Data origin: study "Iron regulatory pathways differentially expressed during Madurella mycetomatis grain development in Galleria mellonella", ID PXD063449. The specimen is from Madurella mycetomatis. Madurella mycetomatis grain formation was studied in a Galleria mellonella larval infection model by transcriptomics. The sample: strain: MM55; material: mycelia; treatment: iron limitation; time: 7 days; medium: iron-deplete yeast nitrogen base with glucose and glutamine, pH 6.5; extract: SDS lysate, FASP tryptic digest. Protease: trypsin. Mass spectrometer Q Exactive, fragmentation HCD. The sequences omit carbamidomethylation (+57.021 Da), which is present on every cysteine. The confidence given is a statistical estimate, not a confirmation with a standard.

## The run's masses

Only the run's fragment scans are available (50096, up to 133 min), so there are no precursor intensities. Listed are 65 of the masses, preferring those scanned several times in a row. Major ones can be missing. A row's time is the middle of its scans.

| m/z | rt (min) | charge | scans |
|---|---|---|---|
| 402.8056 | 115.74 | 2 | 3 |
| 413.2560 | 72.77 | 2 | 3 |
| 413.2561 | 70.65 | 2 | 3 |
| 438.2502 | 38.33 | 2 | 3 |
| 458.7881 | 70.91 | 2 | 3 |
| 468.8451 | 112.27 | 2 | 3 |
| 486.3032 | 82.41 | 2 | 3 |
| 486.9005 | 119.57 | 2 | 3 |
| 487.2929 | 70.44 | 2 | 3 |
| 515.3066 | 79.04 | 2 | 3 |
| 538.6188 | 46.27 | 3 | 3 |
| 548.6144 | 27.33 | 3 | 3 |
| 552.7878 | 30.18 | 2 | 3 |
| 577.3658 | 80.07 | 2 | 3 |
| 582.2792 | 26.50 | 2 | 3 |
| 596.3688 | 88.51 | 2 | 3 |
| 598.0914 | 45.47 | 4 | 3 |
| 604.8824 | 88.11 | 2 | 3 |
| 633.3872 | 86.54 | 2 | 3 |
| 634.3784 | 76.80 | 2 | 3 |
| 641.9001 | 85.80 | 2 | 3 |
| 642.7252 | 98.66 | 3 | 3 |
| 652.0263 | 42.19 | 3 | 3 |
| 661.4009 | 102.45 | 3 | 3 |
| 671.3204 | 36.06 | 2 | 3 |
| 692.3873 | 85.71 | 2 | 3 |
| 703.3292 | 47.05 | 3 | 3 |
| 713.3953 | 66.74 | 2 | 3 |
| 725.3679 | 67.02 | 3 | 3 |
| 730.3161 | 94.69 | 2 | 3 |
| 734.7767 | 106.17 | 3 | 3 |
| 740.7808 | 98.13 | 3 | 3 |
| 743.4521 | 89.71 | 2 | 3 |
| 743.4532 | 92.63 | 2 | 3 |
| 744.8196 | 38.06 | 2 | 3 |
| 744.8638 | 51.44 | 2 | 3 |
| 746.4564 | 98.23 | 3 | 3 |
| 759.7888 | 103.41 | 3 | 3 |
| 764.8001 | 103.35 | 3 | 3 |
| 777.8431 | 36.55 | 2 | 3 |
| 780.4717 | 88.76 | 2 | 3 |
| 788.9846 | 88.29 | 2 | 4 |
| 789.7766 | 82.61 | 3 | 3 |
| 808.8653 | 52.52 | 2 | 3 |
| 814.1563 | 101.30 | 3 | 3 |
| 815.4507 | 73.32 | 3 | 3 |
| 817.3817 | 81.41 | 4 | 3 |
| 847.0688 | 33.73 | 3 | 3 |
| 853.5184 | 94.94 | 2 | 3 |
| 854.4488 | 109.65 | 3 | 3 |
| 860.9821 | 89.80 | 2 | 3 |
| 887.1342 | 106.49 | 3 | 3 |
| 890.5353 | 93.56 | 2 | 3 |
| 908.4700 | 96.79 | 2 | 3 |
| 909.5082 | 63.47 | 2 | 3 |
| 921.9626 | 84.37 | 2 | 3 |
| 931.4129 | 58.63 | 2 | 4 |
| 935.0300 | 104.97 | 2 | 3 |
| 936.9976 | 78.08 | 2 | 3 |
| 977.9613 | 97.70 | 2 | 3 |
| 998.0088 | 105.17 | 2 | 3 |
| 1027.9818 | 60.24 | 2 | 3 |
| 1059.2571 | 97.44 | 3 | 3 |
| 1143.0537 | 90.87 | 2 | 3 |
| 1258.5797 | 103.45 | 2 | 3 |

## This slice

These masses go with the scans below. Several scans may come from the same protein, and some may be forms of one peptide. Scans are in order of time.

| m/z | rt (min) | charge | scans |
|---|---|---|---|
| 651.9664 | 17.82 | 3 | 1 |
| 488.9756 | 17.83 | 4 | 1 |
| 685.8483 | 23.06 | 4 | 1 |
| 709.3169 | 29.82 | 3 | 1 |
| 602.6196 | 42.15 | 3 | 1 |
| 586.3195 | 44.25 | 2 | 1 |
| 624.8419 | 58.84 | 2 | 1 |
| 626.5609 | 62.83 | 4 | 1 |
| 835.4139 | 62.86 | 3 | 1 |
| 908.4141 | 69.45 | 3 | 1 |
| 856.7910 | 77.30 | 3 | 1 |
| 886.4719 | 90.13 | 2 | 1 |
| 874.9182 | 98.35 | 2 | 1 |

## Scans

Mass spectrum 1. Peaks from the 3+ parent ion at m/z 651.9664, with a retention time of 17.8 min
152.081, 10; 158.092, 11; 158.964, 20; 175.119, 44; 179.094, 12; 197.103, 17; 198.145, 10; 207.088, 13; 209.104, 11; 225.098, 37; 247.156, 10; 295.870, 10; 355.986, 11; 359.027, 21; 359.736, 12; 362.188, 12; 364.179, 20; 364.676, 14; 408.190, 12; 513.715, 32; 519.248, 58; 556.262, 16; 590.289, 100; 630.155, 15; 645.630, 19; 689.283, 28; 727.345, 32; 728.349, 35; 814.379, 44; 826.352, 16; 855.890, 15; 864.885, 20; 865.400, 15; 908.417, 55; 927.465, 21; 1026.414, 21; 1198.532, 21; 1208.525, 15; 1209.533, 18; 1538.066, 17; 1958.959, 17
Fragment annotation: 158.09 [y1-NH3+]; 175.12 [y1+]; 197.10 [a2+]; 207.09 [b2-H2O+]; 209.10 [int. HA]; 225.10 [b2+]; 364.18 [y7++]; 513.72 [b10++]; 519.25 [y5+]; 590.29 [y6+]; 645.63 [parent-H2O+++]; 727.35 [y7+]; 728.35 [y14++]; 814.38 [y8+]; 826.35 [b8+]; 855.89 [y17-H2O++]; 864.89 [y17++]; 908.42 [y18++]; 927.47 [y9+]; 1026.41 [b10+]; 1208.53 [b12-H2O+]; 1209.53 [b12-NH3+]
Assignment: HSTGDRGDAELSHASAGER at M+1 (secure, 99%)
From: tRNA ligase (MMYC01_202691, A0A175WA52)

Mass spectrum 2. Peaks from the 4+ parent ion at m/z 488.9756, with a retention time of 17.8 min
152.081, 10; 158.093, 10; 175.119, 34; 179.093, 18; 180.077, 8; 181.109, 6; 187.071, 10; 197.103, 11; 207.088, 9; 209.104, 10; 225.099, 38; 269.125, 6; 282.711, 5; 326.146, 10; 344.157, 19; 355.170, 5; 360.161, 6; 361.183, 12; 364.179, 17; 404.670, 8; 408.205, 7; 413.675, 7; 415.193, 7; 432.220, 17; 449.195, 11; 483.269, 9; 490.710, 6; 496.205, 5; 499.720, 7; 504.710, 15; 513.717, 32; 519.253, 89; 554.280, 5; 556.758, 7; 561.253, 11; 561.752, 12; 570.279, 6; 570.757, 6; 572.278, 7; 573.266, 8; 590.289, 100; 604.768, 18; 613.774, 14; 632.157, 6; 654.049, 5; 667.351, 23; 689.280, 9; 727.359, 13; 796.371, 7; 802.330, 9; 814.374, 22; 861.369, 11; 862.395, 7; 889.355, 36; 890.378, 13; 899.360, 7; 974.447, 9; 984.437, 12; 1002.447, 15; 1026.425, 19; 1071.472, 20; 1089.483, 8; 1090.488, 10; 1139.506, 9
Fragment annotation: 158.09 [y1-NH3+]; 175.12 [y1+]; 181.11 [int. HA-CO]; 187.07 [int. DA]; 197.10 [a2+]; 207.09 [b2-H2O+]; 209.10 [int. HA]; 225.10 [b2+]; 326.15 [b3+]; 344.16 [y3-NH3+]; 355.17 [y7-H2O++]; 361.18 [y3+]; 364.18 [y7++]; 404.67 [b8-H2O++]; 413.68 [b8++]; 415.19 [y4-NH3+]; 432.22 [y4+]; 449.20 [b9++]; 504.71 [b10-H2O++]; 513.72 [b10++]; 519.25 [y5+]; 561.25 [b11-H2O++]; 561.75 [b11-H2O++ M+1]; 572.28 [y6-H2O+]; 573.27 [y6-NH3+]; 590.29 [y6+]; 604.77 [b12-H2O++]; 613.77 [b12++]; 796.37 [y8-H2O+]; 814.37 [y8+]; 1026.43 [b10+]; 1139.51 [b11+]
Assignment: HSTGDRGDAELSHASAGER (secure, 99%)
From: tRNA ligase (MMYC01_202691, A0A175WA52)

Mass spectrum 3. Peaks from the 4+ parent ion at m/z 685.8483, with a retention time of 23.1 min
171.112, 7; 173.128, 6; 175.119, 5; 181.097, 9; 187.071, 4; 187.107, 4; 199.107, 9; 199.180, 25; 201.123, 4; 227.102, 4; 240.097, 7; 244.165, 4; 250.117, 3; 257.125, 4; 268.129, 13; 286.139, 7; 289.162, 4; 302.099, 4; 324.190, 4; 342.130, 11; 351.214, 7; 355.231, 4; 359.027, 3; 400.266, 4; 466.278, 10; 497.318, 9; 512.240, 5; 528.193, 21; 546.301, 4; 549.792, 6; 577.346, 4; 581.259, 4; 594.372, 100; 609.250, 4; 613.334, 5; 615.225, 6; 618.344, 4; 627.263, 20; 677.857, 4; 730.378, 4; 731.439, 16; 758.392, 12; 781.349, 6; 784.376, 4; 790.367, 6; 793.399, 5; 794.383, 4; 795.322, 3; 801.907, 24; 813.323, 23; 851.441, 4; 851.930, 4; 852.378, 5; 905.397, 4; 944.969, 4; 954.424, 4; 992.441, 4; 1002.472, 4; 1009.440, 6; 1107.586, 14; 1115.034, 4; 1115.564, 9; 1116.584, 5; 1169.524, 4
Fragment annotation: 171.11 [int. PT-CO]; 181.10 [int. PT-H2O]; 187.07 [int. DA]; 187.11 [int. VS]; 199.11 [int. PT]; 199.18 [a2+]; 227.10 [int. PE]; 244.17 [y2+]; 257.13 [int. QQ]; 268.13 [int. PTS-H2O]; 286.14 [int. PTS]; 302.10 [int. DAD]; 342.13 [int. PED]; 351.21 [int. PPR]; 400.27 [y3+]; 497.32 [y4+]; 528.19 [int. PEDAD]; 549.79 [y9-NH3++]; 577.35 [y5-NH3+]; 594.37 [y5+]; 627.26 [int. PTSPED]; 677.86 [y11-NH3++]; 758.39 [y13++]; 793.40 [y14-NH3++]; 801.91 [y14++]; 851.44 [y15++]; 1115.03 [y20++]
Assignment: LIPTSPEDADVSGSQQQQQHPPRPK (probable, 90%)
From: tRNA ligase (MMYC01_202691, A0A175WA52)

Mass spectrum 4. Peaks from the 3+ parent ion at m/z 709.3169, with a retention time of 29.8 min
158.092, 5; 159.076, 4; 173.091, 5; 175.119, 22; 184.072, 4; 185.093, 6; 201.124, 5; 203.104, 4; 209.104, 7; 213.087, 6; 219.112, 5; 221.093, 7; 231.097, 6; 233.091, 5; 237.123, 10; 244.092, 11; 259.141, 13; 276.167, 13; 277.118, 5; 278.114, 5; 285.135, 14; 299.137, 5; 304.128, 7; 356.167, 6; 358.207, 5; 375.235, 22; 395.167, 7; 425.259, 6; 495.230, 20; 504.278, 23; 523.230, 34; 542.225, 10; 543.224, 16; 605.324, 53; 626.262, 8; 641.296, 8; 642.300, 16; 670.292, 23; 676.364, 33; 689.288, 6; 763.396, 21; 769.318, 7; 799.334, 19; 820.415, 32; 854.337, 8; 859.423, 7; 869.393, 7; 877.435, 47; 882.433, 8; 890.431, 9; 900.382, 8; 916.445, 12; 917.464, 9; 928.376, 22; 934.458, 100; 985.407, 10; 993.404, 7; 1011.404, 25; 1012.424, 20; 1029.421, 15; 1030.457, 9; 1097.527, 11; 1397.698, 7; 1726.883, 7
Fragment annotation: 158.09 [y1-NH3+]; 159.08 [int. SA]; 173.09 [int. AT]; 175.12 [y1+]; 201.12 [int. VT]; 203.10 [int. ET-CO]; 209.10 [int. AH]; 213.09 [int. ET-H2O]; 221.09 [int. YG]; 231.10 [int. ET]; 244.09 [b3+]; 259.14 [y2-NH3+]; 276.17 [y2+]; 277.12 [int. FE]; 278.11 [int. YGG]; 285.14 [int. HF]; 358.21 [y3-NH3+]; 375.24 [y3+]; 395.17 [int. DAAH]; 495.23 [a6+]; 504.28 [y4+]; 523.23 [b6+]; 543.22 [int. HFEE]; 605.32 [y5+]; 642.30 [a7+]; 670.29 [b7+]; 676.36 [y6+]; 763.40 [y7+]; 799.33 [b8+]; 820.42 [y8+]; 859.42 [y9-H2O+]; 877.44 [y9+]; 900.38 [a9+]; 916.45 [y10-H2O+]; 928.38 [b9+]; 934.46 [y10+]; 1011.40 [b10-H2O+]; 1029.42 [b10+]; 1097.53 [y11+]
Assignment: GADAAHFEETYGGGSATEVTR (secure, 99%)
From: tRNA ligase (MMYC01_202691, A0A175WA52)

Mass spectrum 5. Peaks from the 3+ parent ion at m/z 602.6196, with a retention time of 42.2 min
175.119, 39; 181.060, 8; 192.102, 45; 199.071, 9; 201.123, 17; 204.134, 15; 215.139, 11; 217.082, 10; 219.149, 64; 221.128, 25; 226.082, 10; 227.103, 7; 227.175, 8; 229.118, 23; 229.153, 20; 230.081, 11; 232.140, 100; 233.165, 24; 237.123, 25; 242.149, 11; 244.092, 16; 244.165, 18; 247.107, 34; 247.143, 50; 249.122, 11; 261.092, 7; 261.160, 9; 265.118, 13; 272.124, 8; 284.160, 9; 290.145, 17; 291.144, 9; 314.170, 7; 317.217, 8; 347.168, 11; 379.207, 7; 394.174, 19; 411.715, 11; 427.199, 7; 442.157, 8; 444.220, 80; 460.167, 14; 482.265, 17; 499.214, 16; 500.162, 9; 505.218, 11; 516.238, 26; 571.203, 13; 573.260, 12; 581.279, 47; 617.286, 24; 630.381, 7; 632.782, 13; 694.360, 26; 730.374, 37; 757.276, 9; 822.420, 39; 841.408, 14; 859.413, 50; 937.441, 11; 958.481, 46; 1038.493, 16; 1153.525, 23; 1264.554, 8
Fragment annotation: 175.12 [y1+]; 199.07 [int. DT-H2O]; 217.08 [int. DT]; 221.13 [int. TF-CO]; 232.14 [y2+]; 233.17 [int. FL-CO]; 237.12 [a2+]; 242.15 [int. LQ]; 244.09 [int. QD]; 247.11 [b2-H2O+]; 249.12 [int. TF]; 261.16 [int. FL]; 265.12 [b2+]; 291.14 [y5++]; 347.17 [y3+]; 379.21 [int. GAIH]; 394.17 [b3-H2O+]; 411.72 [y8++]; 444.22 [y4+]; 460.17 [int. QDTD]; 581.28 [y5+]; 632.78 [y12-NH3++]; 694.36 [y6+]; 822.42 [y8+]; 937.44 [y9+]; 1038.49 [y10+]; 1153.53 [y11+]; 1264.55 [y12-NH3+]
Assignment: YTFLQDTDGAIHPDGR (secure, 99%)
From: tRNA ligase (MMYC01_202691, A0A175WA52)

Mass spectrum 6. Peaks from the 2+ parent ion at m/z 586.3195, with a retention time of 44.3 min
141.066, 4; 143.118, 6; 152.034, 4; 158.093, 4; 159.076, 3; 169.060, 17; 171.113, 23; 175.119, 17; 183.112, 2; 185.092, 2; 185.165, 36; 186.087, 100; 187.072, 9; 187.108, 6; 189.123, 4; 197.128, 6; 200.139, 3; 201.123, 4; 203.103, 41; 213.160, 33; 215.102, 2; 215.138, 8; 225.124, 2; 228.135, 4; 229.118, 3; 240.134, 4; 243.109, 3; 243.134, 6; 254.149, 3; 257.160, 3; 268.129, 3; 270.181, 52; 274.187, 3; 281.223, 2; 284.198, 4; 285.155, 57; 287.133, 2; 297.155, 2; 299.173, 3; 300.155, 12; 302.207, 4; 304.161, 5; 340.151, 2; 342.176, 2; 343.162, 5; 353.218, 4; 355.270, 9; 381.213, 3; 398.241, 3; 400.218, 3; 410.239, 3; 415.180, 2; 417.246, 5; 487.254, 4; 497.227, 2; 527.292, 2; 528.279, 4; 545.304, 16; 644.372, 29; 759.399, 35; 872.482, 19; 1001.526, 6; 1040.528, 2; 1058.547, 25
Fragment annotation: 143.12 [a2+]; 158.09 [y1-NH3+]; 171.11 [b2+]; 175.12 [y1+]; 287.13 [y2-NH3+]; 300.16 [b3+]; 304.16 [y2+]; 343.16 [int. DVQ]; 400.22 [y3-NH3+]; 415.18 [int. GELD]; 417.25 [y3+]; 527.29 [y4-H2O+]; 528.28 [y4-NH3+]; 545.30 [y4+]; 644.37 [y5+]; 759.40 [y6+]; 872.48 [y7+]; 1001.53 [y8+]; 1040.53 [y9-H2O+]; 1058.55 [y9+]
Assignment: LGELDVQLER (secure, 99%)
From: tRNA ligase (MMYC01_202691, A0A175WA52)

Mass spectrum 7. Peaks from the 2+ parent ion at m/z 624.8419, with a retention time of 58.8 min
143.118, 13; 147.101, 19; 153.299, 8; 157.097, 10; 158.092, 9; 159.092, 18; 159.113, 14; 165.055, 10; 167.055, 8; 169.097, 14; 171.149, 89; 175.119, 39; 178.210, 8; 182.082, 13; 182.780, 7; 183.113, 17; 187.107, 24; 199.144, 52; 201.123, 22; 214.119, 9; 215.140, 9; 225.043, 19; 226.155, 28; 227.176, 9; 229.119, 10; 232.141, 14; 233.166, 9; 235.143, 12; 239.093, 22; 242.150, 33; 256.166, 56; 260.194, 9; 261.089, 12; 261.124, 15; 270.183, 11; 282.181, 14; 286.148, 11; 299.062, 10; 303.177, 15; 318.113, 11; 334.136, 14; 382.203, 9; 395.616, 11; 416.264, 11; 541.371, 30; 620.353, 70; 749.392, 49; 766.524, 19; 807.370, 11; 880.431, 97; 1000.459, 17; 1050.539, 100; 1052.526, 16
Fragment annotation: 157.10 [int. VG]; 158.09 [y1-NH3+]; 171.15 [a2+]; 175.12 [y1+]; 199.14 [b2+]; 242.15 [int. IQ]; 256.17 [b3+]; 261.09 [int. ME]; 270.18 [int. VGI]; 286.15 [y2-NH3+]; 303.18 [y2+]; 318.11 [int. MEG]; 416.26 [y3+]; 620.35 [y5+]; 749.39 [y6+]; 880.43 [y7+]; 1050.54 [y9+]
Assignment: VVGIMEGFIQR (secure, 99%)
From: tRNA ligase (MMYC01_202691, A0A175WA52)

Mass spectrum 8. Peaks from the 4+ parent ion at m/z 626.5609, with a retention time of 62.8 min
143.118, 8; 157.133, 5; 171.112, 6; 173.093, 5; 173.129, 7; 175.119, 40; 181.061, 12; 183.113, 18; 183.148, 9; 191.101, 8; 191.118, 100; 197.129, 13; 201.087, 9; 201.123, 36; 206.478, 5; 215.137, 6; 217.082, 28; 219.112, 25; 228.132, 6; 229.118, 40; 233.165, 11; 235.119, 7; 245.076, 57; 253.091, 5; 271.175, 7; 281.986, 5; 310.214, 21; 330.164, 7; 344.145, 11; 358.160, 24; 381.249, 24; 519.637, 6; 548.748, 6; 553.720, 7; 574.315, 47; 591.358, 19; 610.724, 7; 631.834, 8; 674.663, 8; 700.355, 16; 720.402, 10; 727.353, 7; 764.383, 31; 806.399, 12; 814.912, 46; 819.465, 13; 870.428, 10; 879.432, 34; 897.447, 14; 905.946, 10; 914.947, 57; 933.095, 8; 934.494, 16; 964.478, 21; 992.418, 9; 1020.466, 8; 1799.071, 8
Fragment annotation: 143.12 [int. VA-CO]; 171.11 [int. VA]; 173.09 [int. AE-CO]; 175.12 [y1+]; 191.12 [a2+]; 201.09 [int. AE]; 201.12 [int. LD-CO]; 217.08 [int. DE-CO]; 219.11 [b2+]; 229.12 [int. LD]; 245.08 [int. DE]; 253.09 [int. HD]; 271.18 [y2-NH3+]; 344.15 [int. DEV]; 358.16 [int. LDE]; 574.32 [y10++]; 591.36 [y5+]; 631.83 [y11++]; 700.36 [y12++]; 720.40 [y6+]; 727.35 [y13-NH3++]; 764.38 [y14++]; 806.40 [y15-NH3++]; 814.91 [y15++]; 819.47 [y7+]; 870.43 [y16-H2O++]; 879.43 [y16++]; 905.95 [y17-H2O++]; 914.95 [y17++]; 934.49 [y8+]; 964.48 [y18++]
Assignment: AFLDEVAETGAHDGRDVEGFVIR (secure, 99%)
From: tRNA ligase (MMYC01_202691, A0A175WA52)

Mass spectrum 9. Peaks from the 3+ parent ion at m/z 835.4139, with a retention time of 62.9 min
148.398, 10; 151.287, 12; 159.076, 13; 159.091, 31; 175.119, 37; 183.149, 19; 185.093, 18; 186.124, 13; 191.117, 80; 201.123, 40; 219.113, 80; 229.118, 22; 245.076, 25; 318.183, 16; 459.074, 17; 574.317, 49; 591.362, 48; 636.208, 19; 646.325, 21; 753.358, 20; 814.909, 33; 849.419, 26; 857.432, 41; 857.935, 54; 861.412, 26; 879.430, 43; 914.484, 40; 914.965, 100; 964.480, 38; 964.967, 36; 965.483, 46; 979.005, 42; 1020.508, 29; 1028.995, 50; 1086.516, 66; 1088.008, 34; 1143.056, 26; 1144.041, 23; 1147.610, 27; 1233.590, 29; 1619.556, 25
Fragment annotation: 159.08 [int. TG]; 175.12 [y1+]; 191.12 [a2+]; 201.12 [int. LD-CO]; 219.11 [b2+]; 229.12 [int. LD]; 245.08 [int. DE]; 574.32 [y10++]; 591.36 [y5+]; 814.91 [y15++]; 879.43 [y16++]; 914.97 [y17++]; 964.48 [y18++]; 1020.51 [y19-NH3++]; 1029.00 [y19++]; 1086.52 [y20++]; 1143.06 [y21++]; 1147.61 [y10+]
Assignment: AFLDEVAETGAHDGRDVEGFVIR at M+1 (probable, 90%)
From: tRNA ligase (MMYC01_202691, A0A175WA52)

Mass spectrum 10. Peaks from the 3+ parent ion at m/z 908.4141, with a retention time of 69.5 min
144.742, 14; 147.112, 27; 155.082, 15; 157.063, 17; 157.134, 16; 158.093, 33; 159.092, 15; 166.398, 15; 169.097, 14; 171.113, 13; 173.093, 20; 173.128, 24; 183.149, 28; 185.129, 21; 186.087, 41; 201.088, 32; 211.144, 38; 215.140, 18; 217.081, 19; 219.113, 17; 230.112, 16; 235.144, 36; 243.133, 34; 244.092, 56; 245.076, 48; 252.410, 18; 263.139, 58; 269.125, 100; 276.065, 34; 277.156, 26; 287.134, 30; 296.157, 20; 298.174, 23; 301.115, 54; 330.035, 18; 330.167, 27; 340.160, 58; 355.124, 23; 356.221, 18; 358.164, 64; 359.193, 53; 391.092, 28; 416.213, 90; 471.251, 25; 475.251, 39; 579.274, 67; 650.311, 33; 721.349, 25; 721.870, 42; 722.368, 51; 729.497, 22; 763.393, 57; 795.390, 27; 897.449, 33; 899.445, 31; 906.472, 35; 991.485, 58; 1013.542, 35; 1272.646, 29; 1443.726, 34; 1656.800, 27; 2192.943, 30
Fragment annotation: 147.11 [y1+]; 158.09 [a2+]; 186.09 [b2+]; 269.13 [b3-H2O+]; 287.13 [b3+]; 340.16 [b4-H2O+]; 359.19 [y3+]; 391.09 [int. CDD]; 416.21 [y4+]; 471.25 [b5+]; 579.27 [y5+]; 650.31 [y6+]; 763.39 [y7+]; 1013.54 [y9+]
Assignment: NATAIAELCDDEFEEHILAYGPDK at M+2 (probable, 90%)
From: tRNA ligase (MMYC01_202691, A0A175WA52)

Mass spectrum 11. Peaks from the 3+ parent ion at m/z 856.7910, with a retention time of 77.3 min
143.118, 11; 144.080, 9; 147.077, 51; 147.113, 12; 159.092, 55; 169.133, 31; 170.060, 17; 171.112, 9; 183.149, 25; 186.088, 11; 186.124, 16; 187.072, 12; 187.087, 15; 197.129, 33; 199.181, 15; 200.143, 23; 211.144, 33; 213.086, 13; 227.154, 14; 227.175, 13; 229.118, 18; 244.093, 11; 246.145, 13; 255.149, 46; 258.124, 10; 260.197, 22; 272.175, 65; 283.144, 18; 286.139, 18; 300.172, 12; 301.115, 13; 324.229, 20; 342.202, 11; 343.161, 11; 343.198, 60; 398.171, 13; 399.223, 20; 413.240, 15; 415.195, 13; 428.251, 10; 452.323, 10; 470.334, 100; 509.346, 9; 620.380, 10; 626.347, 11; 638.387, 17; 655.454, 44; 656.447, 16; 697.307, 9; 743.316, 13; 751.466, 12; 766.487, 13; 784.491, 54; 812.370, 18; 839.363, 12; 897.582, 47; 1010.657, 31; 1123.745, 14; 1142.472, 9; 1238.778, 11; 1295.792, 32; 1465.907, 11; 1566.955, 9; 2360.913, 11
Fragment annotation: 143.12 [int. GI-CO]; 147.11 [y1+]; 159.09 [imm(W)]; 171.11 [int. GI]; 183.15 [int. PL-CO]; 186.09 [int. QG]; 186.12 [int. GK]; 187.07 [int. GE]; 199.18 [int. LL-CO]; 211.14 [int. PL]; 227.15 [y4-NH3++]; 227.18 [int. LL]; 229.12 [int. LD]; 244.09 [int. DQ]; 260.20 [y2+]; 272.18 [a2+]; 286.14 [int. IGD]; 300.17 [b2+]; 301.12 [int. DQG]; 324.23 [int. PLL]; 342.20 [int. DLL]; 343.16 [int. GIGD]; 399.22 [int. IGDL]; 413.24 [int. LIEG]; 415.20 [b3+]; 428.25 [int. IEGK]; 452.32 [y4-H2O+]; 470.33 [y4+]; 655.45 [y6+]; 766.49 [y7-H2O+]; 784.49 [y7+]; 897.58 [y8+]; 1010.66 [y9+]; 1123.75 [y10+]; 1142.47 [b11-H2O+]; 1238.78 [y11+]; 1295.79 [y12+]; 1465.91 [y14+]; 1566.96 [y15+]
Assignment: WLDQGSGEETGIGDLLIEGKPLLK (secure, 99%)
From: tRNA ligase (MMYC01_202691, A0A175WA52)

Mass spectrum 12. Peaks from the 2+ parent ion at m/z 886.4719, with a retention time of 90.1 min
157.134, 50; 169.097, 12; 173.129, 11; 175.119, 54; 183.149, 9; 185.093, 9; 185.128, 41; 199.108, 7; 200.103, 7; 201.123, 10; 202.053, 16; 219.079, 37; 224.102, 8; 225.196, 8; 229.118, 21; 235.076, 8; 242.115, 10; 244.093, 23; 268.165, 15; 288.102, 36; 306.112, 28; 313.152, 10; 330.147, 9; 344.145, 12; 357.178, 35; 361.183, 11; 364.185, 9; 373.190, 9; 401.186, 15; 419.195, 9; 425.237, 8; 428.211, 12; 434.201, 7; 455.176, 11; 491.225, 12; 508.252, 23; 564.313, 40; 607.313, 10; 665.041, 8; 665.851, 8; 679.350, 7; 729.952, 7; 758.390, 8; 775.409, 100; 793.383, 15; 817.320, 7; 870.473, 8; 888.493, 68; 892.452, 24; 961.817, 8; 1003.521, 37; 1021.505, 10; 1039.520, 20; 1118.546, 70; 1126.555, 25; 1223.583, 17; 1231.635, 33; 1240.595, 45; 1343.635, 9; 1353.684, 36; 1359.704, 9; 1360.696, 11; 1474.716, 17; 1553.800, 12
Fragment annotation: 157.13 [a2+]; 169.10 [int. PA]; 175.12 [y1+]; 185.13 [b2+]; 201.12 [int. LD-CO]; 229.12 [int. LD]; 244.09 [int. DQ]; 268.17 [int. PAV]; 344.15 [int. LDD]; 357.18 [int. LDQ]; 361.18 [y3+]; 491.23 [y4-NH3+]; 508.25 [y4+]; 758.39 [y7-NH3+]; 775.41 [y7+]; 888.49 [y8+]; 1003.52 [y9+]; 1118.55 [y10+]; 1231.64 [y11+]; 1474.72 [y13+]
Assignment: AILDQLDDLPAVFADR (probable, 90%)
From: tRNA ligase (MMYC01_202691, A0A175WA52)

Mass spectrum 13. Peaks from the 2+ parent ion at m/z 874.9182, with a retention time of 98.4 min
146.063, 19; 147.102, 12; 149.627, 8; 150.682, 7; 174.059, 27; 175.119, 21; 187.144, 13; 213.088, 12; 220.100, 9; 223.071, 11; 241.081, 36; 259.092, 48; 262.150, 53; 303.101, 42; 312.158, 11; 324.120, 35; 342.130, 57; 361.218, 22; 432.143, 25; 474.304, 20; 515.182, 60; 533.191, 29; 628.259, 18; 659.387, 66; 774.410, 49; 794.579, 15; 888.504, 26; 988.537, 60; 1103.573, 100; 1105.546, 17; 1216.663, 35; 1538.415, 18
Fragment annotation: 146.06 [a1+]; 174.06 [b1+]; 175.12 [y1+]; 241.08 [int. EE-H2O]; 259.09 [int. EE]; 262.15 [y2+]; 303.10 [b2+]; 361.22 [y3+]; 432.14 [b3+]; 474.30 [y4+]; 515.18 [b4-H2O+]; 533.19 [b4+]; 628.26 [b5-H2O+]; 659.39 [y6+]; 774.41 [y7+]; 988.54 [y9+]; 1103.57 [y10+]; 1216.66 [y11+]
Assignment: (ac)-MEETIDTLDNALVSR (secure, 99%)
From: tRNA ligase (MMYC01_202691, A0A175WA52)

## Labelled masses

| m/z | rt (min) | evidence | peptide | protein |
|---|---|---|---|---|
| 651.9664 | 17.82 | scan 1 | HSTGDRGDAELSHASAGER at M+1 | tRNA ligase (A0A175WA52) |
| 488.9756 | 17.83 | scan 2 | HSTGDRGDAELSHASAGER | tRNA ligase (A0A175WA52) |
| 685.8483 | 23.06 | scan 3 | LIPTSPEDADVSGSQQQQQHPPRPK | tRNA ligase (A0A175WA52) |
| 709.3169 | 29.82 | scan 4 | GADAAHFEETYGGGSATEVTR | tRNA ligase (A0A175WA52) |
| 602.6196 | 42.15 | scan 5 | YTFLQDTDGAIHPDGR | tRNA ligase (A0A175WA52) |
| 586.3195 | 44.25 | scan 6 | LGELDVQLER | tRNA ligase (A0A175WA52) |
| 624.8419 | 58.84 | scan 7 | VVGIMEGFIQR | tRNA ligase (A0A175WA52) |
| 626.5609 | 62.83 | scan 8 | AFLDEVAETGAHDGRDVEGFVIR | tRNA ligase (A0A175WA52) |
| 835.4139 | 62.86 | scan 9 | AFLDEVAETGAHDGRDVEGFVIR at M+1 | tRNA ligase (A0A175WA52) |
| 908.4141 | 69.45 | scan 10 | NATAIAELCDDEFEEHILAYGPDK at M+2 | tRNA ligase (A0A175WA52) |
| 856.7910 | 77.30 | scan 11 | WLDQGSGEETGIGDLLIEGKPLLK | tRNA ligase (A0A175WA52) |
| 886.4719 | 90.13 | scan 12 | AILDQLDDLPAVFADR | tRNA ligase (A0A175WA52) |
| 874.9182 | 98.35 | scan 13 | (ac)-MEETIDTLDNALVSR | tRNA ligase (A0A175WA52) |

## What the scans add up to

- Scans 1, 2, 3, 4, 5, 6, 7, 8, 9, 10, 11, 12 and 13: 11 peptides of tRNA ligase (MMYC01_202691, A0A175WA52). These scans cover residues 1-15, 170-188, 212-235, 283-305, 400-420, 467-482, 546-556, 723-748, 762-786 and 817-840 of its 849 residues.